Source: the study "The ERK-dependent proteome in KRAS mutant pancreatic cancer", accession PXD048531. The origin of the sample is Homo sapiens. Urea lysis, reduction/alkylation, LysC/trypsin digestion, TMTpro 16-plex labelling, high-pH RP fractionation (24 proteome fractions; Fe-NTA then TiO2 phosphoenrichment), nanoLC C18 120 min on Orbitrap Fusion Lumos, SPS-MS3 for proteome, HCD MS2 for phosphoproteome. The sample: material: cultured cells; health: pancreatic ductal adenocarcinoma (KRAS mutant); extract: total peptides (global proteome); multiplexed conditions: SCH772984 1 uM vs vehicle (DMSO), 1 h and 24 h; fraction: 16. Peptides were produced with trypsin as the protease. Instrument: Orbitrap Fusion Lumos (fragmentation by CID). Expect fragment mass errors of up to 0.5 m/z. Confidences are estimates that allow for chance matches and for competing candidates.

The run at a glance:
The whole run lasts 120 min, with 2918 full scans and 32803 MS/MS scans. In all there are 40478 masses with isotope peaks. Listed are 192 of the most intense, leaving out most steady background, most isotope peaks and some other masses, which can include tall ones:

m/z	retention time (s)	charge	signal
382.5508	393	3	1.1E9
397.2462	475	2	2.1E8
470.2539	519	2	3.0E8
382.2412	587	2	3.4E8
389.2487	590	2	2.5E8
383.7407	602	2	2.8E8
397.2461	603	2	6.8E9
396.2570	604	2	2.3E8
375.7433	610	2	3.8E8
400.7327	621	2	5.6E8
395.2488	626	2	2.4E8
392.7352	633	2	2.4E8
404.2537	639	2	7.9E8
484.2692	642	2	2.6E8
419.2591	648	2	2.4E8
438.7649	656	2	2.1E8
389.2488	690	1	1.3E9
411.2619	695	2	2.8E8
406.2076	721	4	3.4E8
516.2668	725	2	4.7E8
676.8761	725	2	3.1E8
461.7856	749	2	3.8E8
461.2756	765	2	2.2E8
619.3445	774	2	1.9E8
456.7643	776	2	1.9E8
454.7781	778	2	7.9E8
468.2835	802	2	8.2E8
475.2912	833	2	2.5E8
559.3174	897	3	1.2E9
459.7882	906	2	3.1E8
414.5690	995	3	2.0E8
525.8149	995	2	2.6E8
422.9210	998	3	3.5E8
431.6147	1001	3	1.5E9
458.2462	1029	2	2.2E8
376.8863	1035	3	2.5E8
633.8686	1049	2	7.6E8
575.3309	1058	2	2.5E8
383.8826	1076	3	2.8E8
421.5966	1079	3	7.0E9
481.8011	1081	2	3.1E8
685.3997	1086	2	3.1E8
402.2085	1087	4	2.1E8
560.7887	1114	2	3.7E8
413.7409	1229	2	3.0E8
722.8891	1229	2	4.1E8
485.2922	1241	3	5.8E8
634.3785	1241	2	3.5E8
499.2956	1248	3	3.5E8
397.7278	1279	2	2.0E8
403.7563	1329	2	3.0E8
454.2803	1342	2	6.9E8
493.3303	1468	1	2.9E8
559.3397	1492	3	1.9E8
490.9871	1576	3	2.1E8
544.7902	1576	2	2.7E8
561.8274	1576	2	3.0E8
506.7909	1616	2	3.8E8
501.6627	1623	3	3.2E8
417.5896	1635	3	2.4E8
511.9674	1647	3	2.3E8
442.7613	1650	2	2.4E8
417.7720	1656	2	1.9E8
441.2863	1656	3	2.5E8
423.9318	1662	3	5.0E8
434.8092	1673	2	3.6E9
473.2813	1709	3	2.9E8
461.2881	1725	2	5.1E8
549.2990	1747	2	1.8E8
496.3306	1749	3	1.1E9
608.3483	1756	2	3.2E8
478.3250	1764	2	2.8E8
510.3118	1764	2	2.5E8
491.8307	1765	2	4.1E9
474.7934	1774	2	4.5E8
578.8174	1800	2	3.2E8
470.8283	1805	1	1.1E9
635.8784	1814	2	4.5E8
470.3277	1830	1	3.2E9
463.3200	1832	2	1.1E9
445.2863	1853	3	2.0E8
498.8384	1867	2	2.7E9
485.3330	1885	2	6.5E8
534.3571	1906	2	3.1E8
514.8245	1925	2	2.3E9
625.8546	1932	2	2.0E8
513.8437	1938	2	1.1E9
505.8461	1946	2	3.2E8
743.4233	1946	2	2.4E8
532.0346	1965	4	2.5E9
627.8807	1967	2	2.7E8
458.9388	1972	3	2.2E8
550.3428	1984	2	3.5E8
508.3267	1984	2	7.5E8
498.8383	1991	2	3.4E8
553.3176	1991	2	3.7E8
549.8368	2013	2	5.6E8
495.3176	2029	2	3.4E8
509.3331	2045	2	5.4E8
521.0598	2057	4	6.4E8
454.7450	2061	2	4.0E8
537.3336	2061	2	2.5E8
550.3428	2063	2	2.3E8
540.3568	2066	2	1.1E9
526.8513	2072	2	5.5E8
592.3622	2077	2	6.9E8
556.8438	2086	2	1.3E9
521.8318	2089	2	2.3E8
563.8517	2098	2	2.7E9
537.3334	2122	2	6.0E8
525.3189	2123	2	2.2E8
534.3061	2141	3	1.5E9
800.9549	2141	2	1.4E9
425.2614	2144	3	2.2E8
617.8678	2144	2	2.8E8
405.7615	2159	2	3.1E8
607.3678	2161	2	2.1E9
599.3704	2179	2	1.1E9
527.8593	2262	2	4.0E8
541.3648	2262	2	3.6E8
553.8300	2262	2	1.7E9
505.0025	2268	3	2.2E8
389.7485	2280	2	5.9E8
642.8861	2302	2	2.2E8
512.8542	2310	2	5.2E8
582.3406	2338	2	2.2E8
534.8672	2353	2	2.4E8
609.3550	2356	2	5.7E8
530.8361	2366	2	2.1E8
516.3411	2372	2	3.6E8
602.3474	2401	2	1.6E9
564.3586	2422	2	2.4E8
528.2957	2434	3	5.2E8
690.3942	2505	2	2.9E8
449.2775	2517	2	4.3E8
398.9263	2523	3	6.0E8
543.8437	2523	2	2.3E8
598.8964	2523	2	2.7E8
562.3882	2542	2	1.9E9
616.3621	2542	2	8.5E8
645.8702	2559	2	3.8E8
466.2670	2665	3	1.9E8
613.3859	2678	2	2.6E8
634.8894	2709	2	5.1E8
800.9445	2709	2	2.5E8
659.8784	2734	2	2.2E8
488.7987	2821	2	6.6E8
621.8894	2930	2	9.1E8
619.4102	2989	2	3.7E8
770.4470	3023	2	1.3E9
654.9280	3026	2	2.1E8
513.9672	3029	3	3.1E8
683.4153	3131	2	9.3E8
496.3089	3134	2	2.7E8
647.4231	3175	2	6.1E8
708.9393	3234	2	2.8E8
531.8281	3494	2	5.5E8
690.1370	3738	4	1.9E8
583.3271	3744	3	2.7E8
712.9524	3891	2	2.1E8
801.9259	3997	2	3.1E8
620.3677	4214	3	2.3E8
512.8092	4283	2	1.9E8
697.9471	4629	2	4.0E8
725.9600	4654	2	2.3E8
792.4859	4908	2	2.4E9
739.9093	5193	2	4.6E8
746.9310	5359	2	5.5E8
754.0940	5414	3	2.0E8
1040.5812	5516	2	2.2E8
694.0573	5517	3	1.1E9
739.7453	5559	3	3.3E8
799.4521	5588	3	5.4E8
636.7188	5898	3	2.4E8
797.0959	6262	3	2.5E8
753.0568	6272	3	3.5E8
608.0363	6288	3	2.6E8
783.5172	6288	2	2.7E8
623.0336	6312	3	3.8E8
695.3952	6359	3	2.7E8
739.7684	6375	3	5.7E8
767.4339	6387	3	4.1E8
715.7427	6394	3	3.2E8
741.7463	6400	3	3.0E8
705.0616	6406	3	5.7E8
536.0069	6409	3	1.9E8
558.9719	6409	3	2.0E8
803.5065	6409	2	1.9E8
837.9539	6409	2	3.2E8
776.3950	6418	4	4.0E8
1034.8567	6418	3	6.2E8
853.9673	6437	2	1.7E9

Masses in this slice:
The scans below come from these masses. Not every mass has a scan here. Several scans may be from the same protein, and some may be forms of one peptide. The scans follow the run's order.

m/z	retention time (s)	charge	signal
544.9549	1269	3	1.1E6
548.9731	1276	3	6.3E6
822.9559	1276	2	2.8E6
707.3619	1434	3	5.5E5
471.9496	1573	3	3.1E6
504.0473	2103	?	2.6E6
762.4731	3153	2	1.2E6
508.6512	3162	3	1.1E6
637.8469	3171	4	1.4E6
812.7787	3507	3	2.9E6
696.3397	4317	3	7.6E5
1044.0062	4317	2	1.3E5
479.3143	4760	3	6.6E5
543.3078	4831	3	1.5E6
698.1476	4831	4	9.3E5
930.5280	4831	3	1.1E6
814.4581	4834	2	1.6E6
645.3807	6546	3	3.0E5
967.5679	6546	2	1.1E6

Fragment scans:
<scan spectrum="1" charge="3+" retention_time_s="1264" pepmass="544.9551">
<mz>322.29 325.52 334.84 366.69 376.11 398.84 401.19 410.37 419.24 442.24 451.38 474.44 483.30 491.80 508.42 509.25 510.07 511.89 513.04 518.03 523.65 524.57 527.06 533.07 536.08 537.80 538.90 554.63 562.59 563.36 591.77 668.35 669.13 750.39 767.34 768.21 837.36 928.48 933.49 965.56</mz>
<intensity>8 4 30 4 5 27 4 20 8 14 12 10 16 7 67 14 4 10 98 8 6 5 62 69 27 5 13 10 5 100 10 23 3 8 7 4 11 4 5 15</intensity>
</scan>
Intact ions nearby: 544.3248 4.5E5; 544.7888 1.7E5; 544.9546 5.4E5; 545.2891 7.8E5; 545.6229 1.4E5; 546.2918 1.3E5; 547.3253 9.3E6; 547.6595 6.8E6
What each peak is:
- 334.84: y3(2+)
- 366.69: b5-H2O(2+)
- 398.84: y4(2+)
- 410.37: b6-H2O(2+)
- 442.24: y5(2+)
- 451.38: y1
- 474.44: b7-H2O(2+)
- 483.30: b7(2+)
- 508.42: y2
- 509.25: y2 13C
- 538.90: p-H2O(3+)
- 563.36: b8(2+)
- 591.77: b9(2+)
- 668.35: y3
- 750.39: b5
- 837.36: b6
- 965.56: b7
Ranked matches:
1. [TMTpro]-AADSTSQC[Carbamidomethyl]GK[TMTpro] (prob. 0.99)

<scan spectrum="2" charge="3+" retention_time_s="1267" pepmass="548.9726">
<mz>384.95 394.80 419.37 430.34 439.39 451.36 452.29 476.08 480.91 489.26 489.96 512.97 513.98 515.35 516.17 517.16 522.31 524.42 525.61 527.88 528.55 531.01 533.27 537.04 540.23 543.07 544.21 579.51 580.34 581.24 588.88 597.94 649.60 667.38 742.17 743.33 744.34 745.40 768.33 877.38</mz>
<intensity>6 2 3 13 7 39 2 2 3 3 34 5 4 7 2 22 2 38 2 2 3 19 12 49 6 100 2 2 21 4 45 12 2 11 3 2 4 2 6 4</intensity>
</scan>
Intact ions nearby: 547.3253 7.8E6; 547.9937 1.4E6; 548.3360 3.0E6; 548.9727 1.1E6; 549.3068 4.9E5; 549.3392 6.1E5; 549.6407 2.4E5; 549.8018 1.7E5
What each peak is:
- 419.37: b1
- 430.34: b6-H2O(2+)
- 439.39: b6(2+)
- 451.36: y1
- 452.29: y1 13C
- 489.96: b7(2+)
- 524.42: b8-H2O(2+)
- 533.27: b8(2+)
- 543.07: p-H2O(3+)
- 580.34: y2
- 581.24: y2 13C
- 588.88: b9-H2O(2+)
- 597.94: b9(2+)
- 667.38: y3
- 768.33: y4
- 877.38: b6
Ranked matches:
1. [TMTpro]-NQATSATSEK[TMTpro] (prob. 0.99)

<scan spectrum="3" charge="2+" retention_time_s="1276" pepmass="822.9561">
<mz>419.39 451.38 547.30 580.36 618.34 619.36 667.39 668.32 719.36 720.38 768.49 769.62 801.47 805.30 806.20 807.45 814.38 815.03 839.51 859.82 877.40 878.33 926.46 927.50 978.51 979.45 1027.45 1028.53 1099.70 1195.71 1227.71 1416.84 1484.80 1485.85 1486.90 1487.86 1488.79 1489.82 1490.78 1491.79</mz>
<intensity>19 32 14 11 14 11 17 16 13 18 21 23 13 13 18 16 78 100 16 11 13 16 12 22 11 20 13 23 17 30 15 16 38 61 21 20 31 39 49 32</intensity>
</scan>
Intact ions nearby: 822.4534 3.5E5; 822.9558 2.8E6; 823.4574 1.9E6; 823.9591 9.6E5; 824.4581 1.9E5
The same neutral mass as scan 2, in a different charge state and at about the same time. Shared peaks include that scan's b1, b6, y1, y2, y3 and y4.
What each peak is:
- 419.39: b1
- 451.38: y1
- 547.30: b2
- 580.36: y2
- 618.34: b3
- 667.39: y3
- 719.36: b4
- 768.49: y4
- 814.38: p-H2O(2+)
- 839.51: y5
- 877.40: b6
- 926.46: y6
- 978.51: b7
- 1027.45: y7
Ranked matches:
1. [TMTpro]-NQATSATSEK[TMTpro] (prob. 0.99)

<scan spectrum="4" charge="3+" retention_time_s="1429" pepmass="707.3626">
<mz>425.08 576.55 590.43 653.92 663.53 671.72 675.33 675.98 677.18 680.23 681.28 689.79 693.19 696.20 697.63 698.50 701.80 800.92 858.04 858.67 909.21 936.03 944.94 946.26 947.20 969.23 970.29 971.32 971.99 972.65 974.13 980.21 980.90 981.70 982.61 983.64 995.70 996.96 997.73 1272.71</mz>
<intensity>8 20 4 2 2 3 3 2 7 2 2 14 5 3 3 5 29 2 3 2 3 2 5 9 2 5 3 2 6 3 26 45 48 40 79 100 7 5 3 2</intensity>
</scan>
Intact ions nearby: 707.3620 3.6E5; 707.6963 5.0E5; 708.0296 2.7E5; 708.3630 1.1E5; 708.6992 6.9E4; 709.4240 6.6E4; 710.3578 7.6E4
What each peak is:
- 425.08: y4(2+)
- 576.55: y7(2+)
- 590.43: y2-NH3
- 680.23: b3
- 701.80: p-H2O(3+)
- 800.92: y10(2+)
- 858.04: y11(2+)
- 969.23: b5
- 970.29: b5 13C
- 1272.71: b8
Ranked matches:
1. [TMTpro]-TNC[Carbamidomethyl]C[Carbamidomethyl]ESSEQIK[TMTpro]R (prob. 0.90)

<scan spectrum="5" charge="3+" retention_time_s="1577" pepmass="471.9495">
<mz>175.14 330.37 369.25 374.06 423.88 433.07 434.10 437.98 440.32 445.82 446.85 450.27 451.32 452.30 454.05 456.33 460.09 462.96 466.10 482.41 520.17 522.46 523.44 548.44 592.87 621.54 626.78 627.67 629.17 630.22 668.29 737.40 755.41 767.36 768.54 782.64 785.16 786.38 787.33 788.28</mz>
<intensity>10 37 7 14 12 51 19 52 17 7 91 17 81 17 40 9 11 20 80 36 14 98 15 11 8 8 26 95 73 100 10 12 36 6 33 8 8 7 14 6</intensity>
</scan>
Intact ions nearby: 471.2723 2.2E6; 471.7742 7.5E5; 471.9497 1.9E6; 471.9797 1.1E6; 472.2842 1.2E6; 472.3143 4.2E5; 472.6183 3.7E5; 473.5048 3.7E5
What each peak is:
- 330.37: y3(2+)
- 369.25: b4-H2O(2+)
- 374.06: y4(2+)
- 437.98: b5-H2O(2+)
- 446.85: b5(2+)
- 451.32: y1
- 452.30: y1 13C
- 466.10: p-H2O(3+)
- 482.41: b6(2+)
- 522.46: y2
- 523.44: y2 13C
- 668.29: b3
- 737.40: b4-H2O
- 755.41: b4
Ranked matches:
1. [TMTpro]-IYSSHAK[TMTpro] (prob. 0.90)

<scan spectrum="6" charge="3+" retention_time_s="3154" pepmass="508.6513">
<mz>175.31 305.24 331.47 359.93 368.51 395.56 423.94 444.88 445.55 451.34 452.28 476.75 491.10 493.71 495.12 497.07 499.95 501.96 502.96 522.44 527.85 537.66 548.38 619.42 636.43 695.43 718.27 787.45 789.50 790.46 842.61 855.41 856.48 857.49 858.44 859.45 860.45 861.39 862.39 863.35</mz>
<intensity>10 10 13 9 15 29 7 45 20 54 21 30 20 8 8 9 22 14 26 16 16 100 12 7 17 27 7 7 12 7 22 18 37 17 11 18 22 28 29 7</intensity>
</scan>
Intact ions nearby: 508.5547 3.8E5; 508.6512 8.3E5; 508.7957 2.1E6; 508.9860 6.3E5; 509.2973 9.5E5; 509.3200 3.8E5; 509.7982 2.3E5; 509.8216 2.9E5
What each peak is:
- 331.47: b4(2+)
- 368.51: y4(2+)
- 395.56: b5(2+)
- 444.88: b6(2+)
- 451.34: y1
- 452.28: y1 13C
- 502.96: p-H2O(3+)
- 522.44: y2
- 537.66: b8(2+)
- 619.42: y3-NH3
- 636.43: y3
- 789.50: b5
- 790.46: b5 13C
Ranked matches:
1. [TMTpro]-ISGVQVNAK[TMTpro] (prob. 0.99)

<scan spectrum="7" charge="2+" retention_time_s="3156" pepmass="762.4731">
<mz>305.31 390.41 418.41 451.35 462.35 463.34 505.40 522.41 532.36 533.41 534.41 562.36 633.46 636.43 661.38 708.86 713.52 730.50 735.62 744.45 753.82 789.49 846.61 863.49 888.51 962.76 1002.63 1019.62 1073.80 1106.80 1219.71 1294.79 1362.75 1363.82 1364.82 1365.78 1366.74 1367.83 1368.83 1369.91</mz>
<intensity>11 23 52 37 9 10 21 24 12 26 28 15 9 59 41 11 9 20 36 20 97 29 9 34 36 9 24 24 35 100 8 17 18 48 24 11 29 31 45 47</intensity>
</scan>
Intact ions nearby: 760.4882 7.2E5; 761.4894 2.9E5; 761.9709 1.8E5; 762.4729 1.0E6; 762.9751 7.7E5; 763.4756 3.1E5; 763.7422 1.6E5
Same neutral mass as scan 6, at another charge and at about the same time. Recurring here: that scan's b5, y1, y2 and y3.
What each peak is:
- 390.41: a1
- 418.41: b1
- 451.35: y1
- 505.40: b2
- 522.41: y2
- 534.41: a3
- 562.36: b3
- 633.46: a4
- 636.43: y3
- 661.38: b4
- 735.62: y4
- 753.82: p-H2O(2+)
- 789.49: b5
- 846.61: y5-NH3
- 863.49: y5
- 888.51: b6
- 962.76: y6
- 1002.63: b7
- 1019.62: y7
- 1073.80: b8
- 1106.80: y8
Ranked matches:
1. [TMTpro]-ISGVQVNAK[TMTpro] (prob. 0.99)

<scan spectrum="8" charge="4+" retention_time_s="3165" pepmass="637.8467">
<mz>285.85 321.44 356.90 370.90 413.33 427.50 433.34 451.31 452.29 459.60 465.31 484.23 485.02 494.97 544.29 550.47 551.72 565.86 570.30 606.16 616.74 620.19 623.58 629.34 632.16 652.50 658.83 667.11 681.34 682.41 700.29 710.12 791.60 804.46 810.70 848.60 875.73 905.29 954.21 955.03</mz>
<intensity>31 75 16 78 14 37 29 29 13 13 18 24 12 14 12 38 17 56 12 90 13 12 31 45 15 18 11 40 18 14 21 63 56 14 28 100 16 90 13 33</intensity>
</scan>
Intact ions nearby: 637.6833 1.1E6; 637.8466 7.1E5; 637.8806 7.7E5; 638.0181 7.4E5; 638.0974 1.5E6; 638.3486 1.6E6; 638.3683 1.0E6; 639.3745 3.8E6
What each peak is:
- 285.85: b2(2+)
- 321.44: b3(2+)
- 370.90: b4(2+)
- 427.50: b5(2+)
- 433.34: b1
- 451.31: y1
- 465.31: y5(2+)
- 550.47: y2
- 565.86: b7(2+)
- 570.30: b2
- 616.74: y8(2+)
- 623.58: b8(2+)
- 652.50: y9(2+)
- 658.83: b9(2+)
- 667.11: b15(3+)
- 700.29: b16(3+) or y16-H2O(3+)
- 710.12: y10(2+)
- 791.60: y11(2+)
- 810.70: b12(2+)
- 848.60: y12(2+)
- 905.29: y13(2+)
Ranked matches:
1. [TMTpro]-QHAVINYDASTDEHLVK[TMTpro] (prob. 0.99)

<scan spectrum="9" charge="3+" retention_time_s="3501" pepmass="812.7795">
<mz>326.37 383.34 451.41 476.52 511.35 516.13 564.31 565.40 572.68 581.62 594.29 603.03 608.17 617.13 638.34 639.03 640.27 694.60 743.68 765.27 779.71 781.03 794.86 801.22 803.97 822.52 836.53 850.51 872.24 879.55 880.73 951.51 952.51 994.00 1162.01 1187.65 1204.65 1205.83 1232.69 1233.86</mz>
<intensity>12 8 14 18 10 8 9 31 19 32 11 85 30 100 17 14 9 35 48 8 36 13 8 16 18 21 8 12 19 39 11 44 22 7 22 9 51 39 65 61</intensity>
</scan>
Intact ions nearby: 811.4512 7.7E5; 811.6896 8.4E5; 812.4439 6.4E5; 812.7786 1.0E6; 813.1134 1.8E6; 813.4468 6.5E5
What each peak is:
- 383.34: y4(2+)
- 451.41: y1
- 476.52: b7(2+)
- 564.31: b3
- 565.40: y2
- 581.62: b9(2+)
- 603.03: y9(2+)
- 608.17: b10-H2O(2+)
- 617.13: b10(2+)
- 638.34: y10(2+)
- 694.60: y3
- 743.68: y12(2+)
- 779.71: b13(2+)
- 822.52: y5
- 836.53: b15(2+)
- 850.51: b6
- 872.24: b16(2+)
- 879.55: y6
- 880.73: y6 13C
- 951.51: b7
- 952.51: b7 13C
- 994.00: b18(2+)
- 1187.65: y9-NH3
- 1204.65: y9
- 1205.83: y9 13C
- 1232.69: b10
- 1233.86: b10 13C
Ranked matches:
1. [TMTpro]-STATGQTPLAPEVGGAENK[TMTpro] (prob. 0.99)

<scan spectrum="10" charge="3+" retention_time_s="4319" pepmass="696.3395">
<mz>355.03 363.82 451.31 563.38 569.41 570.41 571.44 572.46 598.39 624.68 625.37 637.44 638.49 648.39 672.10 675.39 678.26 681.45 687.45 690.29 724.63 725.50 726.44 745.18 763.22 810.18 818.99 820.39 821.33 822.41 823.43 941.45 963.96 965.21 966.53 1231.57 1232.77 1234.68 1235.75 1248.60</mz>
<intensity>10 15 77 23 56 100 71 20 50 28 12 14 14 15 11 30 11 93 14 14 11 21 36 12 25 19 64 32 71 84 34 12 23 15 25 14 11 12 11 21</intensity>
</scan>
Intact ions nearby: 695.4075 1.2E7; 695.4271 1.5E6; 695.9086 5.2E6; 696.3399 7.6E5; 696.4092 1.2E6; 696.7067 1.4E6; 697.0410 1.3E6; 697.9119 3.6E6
What each peak is:
- 363.82: y3(2+)
- 451.31: y1
- 598.39: y2
- 624.68: b7(2+)
- 681.45: b8(2+)
- 690.29: p-H2O(3+)
- 726.44: y3
- 745.18: b9(2+)
- 810.18: y10(2+) or b10-H2O(2+)
- 818.99: b10(2+)
- 1248.60: b7
Ranked matches:
1. [TMTpro]-YC[Carbamidomethyl]TDC[Carbamidomethyl]DEIQFK[TMTpro] (prob. 0.99)

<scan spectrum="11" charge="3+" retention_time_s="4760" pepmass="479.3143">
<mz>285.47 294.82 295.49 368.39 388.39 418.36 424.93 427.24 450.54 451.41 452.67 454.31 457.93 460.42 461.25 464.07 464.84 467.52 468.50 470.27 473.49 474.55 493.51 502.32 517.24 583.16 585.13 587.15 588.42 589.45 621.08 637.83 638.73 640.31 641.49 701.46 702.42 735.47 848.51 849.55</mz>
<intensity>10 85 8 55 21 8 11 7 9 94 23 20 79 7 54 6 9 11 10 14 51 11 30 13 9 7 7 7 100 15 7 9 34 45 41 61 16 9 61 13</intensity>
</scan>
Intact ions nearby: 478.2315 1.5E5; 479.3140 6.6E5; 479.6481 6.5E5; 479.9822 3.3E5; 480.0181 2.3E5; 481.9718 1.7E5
What each peak is:
- 294.82: y2(2+) or b3(2+)
- 368.39: b4(2+)
- 418.36: b1
- 424.93: y4(2+) or b5(2+)
- 451.41: y1
- 473.49: p-H2O(3+)
- 493.51: b6(2+)
- 588.42: y2 or b3
- 701.46: y3
- 702.42: y3 13C
- 735.47: b4
- 848.51: y4 or b5
Ranked matches:
1. [TMTpro]-LGIFLHK[TMTpro] (prob. 0.95)

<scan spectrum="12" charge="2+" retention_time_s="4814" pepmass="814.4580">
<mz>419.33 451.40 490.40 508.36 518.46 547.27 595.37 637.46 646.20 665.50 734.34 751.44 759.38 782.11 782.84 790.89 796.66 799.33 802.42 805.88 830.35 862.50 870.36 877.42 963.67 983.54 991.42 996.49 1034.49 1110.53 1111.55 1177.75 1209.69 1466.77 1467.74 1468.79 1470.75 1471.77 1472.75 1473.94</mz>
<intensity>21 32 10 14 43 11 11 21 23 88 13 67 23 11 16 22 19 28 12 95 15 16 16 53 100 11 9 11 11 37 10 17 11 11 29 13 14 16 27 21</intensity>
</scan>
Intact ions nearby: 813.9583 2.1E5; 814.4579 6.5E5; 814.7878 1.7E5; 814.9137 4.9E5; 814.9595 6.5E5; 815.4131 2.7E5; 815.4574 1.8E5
What each peak is:
- 419.33: b1
- 451.40: y1
- 490.40: a2
- 518.46: b2
- 637.46: y2 or a3
- 665.50: b3
- 751.44: y3
- 805.88: p-H2O(2+)
- 877.42: b5
- 963.67: y5
- 991.42: b6
- 1110.53: y6
- 1111.55: y6 13C
- 1177.75: b7
- 1209.69: y7
Ranked matches:
1. [TMTpro]-NVFPDNWK[TMTpro] (prob. 0.99)

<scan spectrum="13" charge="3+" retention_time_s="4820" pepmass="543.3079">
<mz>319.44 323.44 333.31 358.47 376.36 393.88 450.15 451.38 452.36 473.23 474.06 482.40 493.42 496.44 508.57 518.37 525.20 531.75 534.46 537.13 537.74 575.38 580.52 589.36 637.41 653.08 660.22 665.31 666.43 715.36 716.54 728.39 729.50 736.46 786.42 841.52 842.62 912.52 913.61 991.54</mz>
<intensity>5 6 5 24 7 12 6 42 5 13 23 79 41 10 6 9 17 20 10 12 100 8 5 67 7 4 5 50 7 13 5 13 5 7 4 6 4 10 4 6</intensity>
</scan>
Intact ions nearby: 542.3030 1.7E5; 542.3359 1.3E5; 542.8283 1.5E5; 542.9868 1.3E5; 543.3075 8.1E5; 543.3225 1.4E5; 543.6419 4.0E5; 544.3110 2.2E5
The same neutral mass as scan 12, in a different charge state and at about the same time. Recurring here: scan 12's b2, b3, b6 and y1.
What each peak is:
- 319.44: y2(2+)
- 376.36: y3(2+)
- 451.38: y1
- 452.36: y1 13C
- 473.23: y5-H2O(2+)
- 482.40: y5(2+)
- 496.44: b6(2+)
- 518.37: b2
- 589.36: b7(2+)
- 665.31: b3
- 666.43: b3 13C
- 991.54: b6
Ranked matches:
1. [TMTpro]-NVFPDNWK[TMTpro] (prob. 0.99)

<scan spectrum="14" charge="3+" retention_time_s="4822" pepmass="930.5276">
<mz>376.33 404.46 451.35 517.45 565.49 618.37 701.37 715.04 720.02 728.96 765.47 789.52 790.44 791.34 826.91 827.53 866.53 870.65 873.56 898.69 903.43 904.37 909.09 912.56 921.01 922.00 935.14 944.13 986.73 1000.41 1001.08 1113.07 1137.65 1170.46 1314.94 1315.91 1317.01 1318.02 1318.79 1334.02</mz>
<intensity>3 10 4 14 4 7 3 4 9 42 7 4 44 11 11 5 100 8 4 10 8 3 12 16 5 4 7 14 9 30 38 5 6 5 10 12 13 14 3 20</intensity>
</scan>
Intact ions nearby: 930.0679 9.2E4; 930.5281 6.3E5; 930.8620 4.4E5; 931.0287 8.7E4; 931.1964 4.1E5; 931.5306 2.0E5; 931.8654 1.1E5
What each peak is:
- 451.35: y1
- 565.49: y2
- 720.02: b7-H2O(2+)
- 728.96: b7(2+)
- 790.44: y4
- 791.34: y4 13C
- 826.91: b9(2+)
- 870.65: b10(2+)
- 903.43: y5
- 904.37: y5 13C
- 935.14: b11-H2O(2+)
- 944.13: b11(2+)
- 1000.41: b12(2+)
- 1113.07: b14(2+)
- 1137.65: y7
Ranked matches:
1. [TMTpro]-ESEC[Carbamidomethyl]ITK[TMTpro]PVSFLPQNK[TMTpro] (prob. 0.90)

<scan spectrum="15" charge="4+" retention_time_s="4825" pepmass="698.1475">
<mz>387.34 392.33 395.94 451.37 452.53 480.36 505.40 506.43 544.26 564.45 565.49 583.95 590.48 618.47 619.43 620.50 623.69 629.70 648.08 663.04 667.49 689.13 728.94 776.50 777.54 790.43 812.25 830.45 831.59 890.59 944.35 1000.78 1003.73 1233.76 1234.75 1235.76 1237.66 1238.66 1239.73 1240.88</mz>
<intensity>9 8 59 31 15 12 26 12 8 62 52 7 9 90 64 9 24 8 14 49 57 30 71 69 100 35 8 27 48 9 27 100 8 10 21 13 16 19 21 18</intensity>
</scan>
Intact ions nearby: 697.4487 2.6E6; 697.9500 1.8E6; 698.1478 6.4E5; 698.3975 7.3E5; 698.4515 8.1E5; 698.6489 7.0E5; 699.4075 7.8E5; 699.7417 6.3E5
The same neutral mass as scan 14, in a different charge state and at about the same time. Shared peaks include that scan's b7(2+), b11(2+), b12(2+), y1 and y4.
What each peak is:
- 395.94: y4(2+)
- 451.37: y1
- 667.49: y9(2+)
- 728.94: b7(2+)
- 777.54: b8(2+)
- 790.43: y4
- 944.35: b11(2+)
- 1000.78: b12(2+)
Ranked matches:
1. [TMTpro]-ESEC[Carbamidomethyl]ITK[TMTpro]PVSFLPQNK[TMTpro] (prob. 0.90)

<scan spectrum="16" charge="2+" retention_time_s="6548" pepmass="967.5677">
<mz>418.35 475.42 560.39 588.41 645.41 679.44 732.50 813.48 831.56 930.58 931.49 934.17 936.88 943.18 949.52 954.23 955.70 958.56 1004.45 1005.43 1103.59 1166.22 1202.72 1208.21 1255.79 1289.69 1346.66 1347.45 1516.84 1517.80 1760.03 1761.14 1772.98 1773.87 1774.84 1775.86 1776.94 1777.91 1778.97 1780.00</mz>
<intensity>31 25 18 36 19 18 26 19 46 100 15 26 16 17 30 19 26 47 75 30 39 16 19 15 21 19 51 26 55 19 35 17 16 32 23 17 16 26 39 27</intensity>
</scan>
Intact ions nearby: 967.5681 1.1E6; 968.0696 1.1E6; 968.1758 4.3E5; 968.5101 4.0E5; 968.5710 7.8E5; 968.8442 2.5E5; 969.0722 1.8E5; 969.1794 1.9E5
What each peak is:
- 418.35: b1
- 475.42: b2
- 560.39: a3
- 588.41: b3
- 645.41: b4
- 679.44: y5
- 732.50: b5
- 813.48: b6-H2O
- 831.56: b6
- 930.58: b7
- 931.49: b7 13C
- 958.56: p-H2O(2+)
- 1004.45: y8
- 1005.43: y8 13C
- 1103.59: y9
- 1202.72: y10
- 1255.79: b10
- 1289.69: y11
- 1346.66: y12
- 1516.84: y14
- 1517.80: y14 13C
- 1760.03: b14
- 1761.14: b14 13C
Ranked matches:
1. [TMTpro]-LGLGSVVPVEYLLDR (prob. 0.99)

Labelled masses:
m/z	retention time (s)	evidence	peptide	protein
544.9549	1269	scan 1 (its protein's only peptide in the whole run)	[TMTpro]-AADSTSQC[Carbamidomethyl]GK[TMTpro]	ATF7IP (rests on one peptide)
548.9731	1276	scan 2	[TMTpro]-NQATSATSEK[TMTpro]	CEP170
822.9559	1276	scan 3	[TMTpro]-NQATSATSEK[TMTpro]	CEP170
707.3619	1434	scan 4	[TMTpro]-TNC[Carbamidomethyl]C[Carbamidomethyl]ESSEQIK[TMTpro]R	UTP20
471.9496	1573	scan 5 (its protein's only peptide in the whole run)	[TMTpro]-IYSSHAK[TMTpro]	TAF9B (or a close relative) (rests on one peptide)
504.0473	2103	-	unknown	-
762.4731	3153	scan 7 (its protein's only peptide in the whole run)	[TMTpro]-ISGVQVNAK[TMTpro]	CHD1 (rests on one peptide)
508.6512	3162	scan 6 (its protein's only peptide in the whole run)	[TMTpro]-ISGVQVNAK[TMTpro]	CHD1 (rests on one peptide)
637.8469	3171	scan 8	[TMTpro]-QHAVINYDASTDEHLVK[TMTpro]	CEP170
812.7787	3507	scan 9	[TMTpro]-STATGQTPLAPEVGGAENK[TMTpro]	KDM3B
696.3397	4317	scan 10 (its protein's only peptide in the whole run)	[TMTpro]-YC[Carbamidomethyl]TDC[Carbamidomethyl]DEIQFK[TMTpro]	PIAS1 (rests on one peptide)
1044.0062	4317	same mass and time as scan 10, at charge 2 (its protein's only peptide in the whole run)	[TMTpro]-YC[Carbamidomethyl]TDC[Carbamidomethyl]DEIQFK[TMTpro]	PIAS1 (rests on one peptide)
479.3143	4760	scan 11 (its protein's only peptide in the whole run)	[TMTpro]-LGIFLHK[TMTpro]	RGS16 (rests on one peptide)
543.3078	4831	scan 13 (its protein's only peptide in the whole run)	[TMTpro]-NVFPDNWK[TMTpro]	STK3 (rests on one peptide)
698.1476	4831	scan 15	[TMTpro]-ESEC[Carbamidomethyl]ITK[TMTpro]PVSFLPQNK[TMTpro]	UTP20
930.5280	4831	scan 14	[TMTpro]-ESEC[Carbamidomethyl]ITK[TMTpro]PVSFLPQNK[TMTpro]	UTP20
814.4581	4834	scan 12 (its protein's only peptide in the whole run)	[TMTpro]-NVFPDNWK[TMTpro]	STK3 (rests on one peptide)
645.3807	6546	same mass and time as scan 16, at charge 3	[TMTpro]-LGLGSVVPVEYLLDR	KDM3B
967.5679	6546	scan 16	[TMTpro]-LGLGSVVPVEYLLDR	KDM3B

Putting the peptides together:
- Scans 2, 3 and 8: 2 peptides of Centrosomal protein of 170 kDa (CEP170, Q5SW79). These scans cover residues 42-58 and 481-490 of its 1584 residues.
- Scans 4, 14 and 15: 2 peptides of Small subunit processome component 20 homolog (UTP20, O75691). These scans cover residues 310-321 and 1754-1769 of its 2785 residues.
- Scans 9 and 16: 2 peptides of Lysine-specific demethylase 3B (KDM3B, Q7LBC6). These scans cover residues 129-143 and 386-404 of its 1761 residues.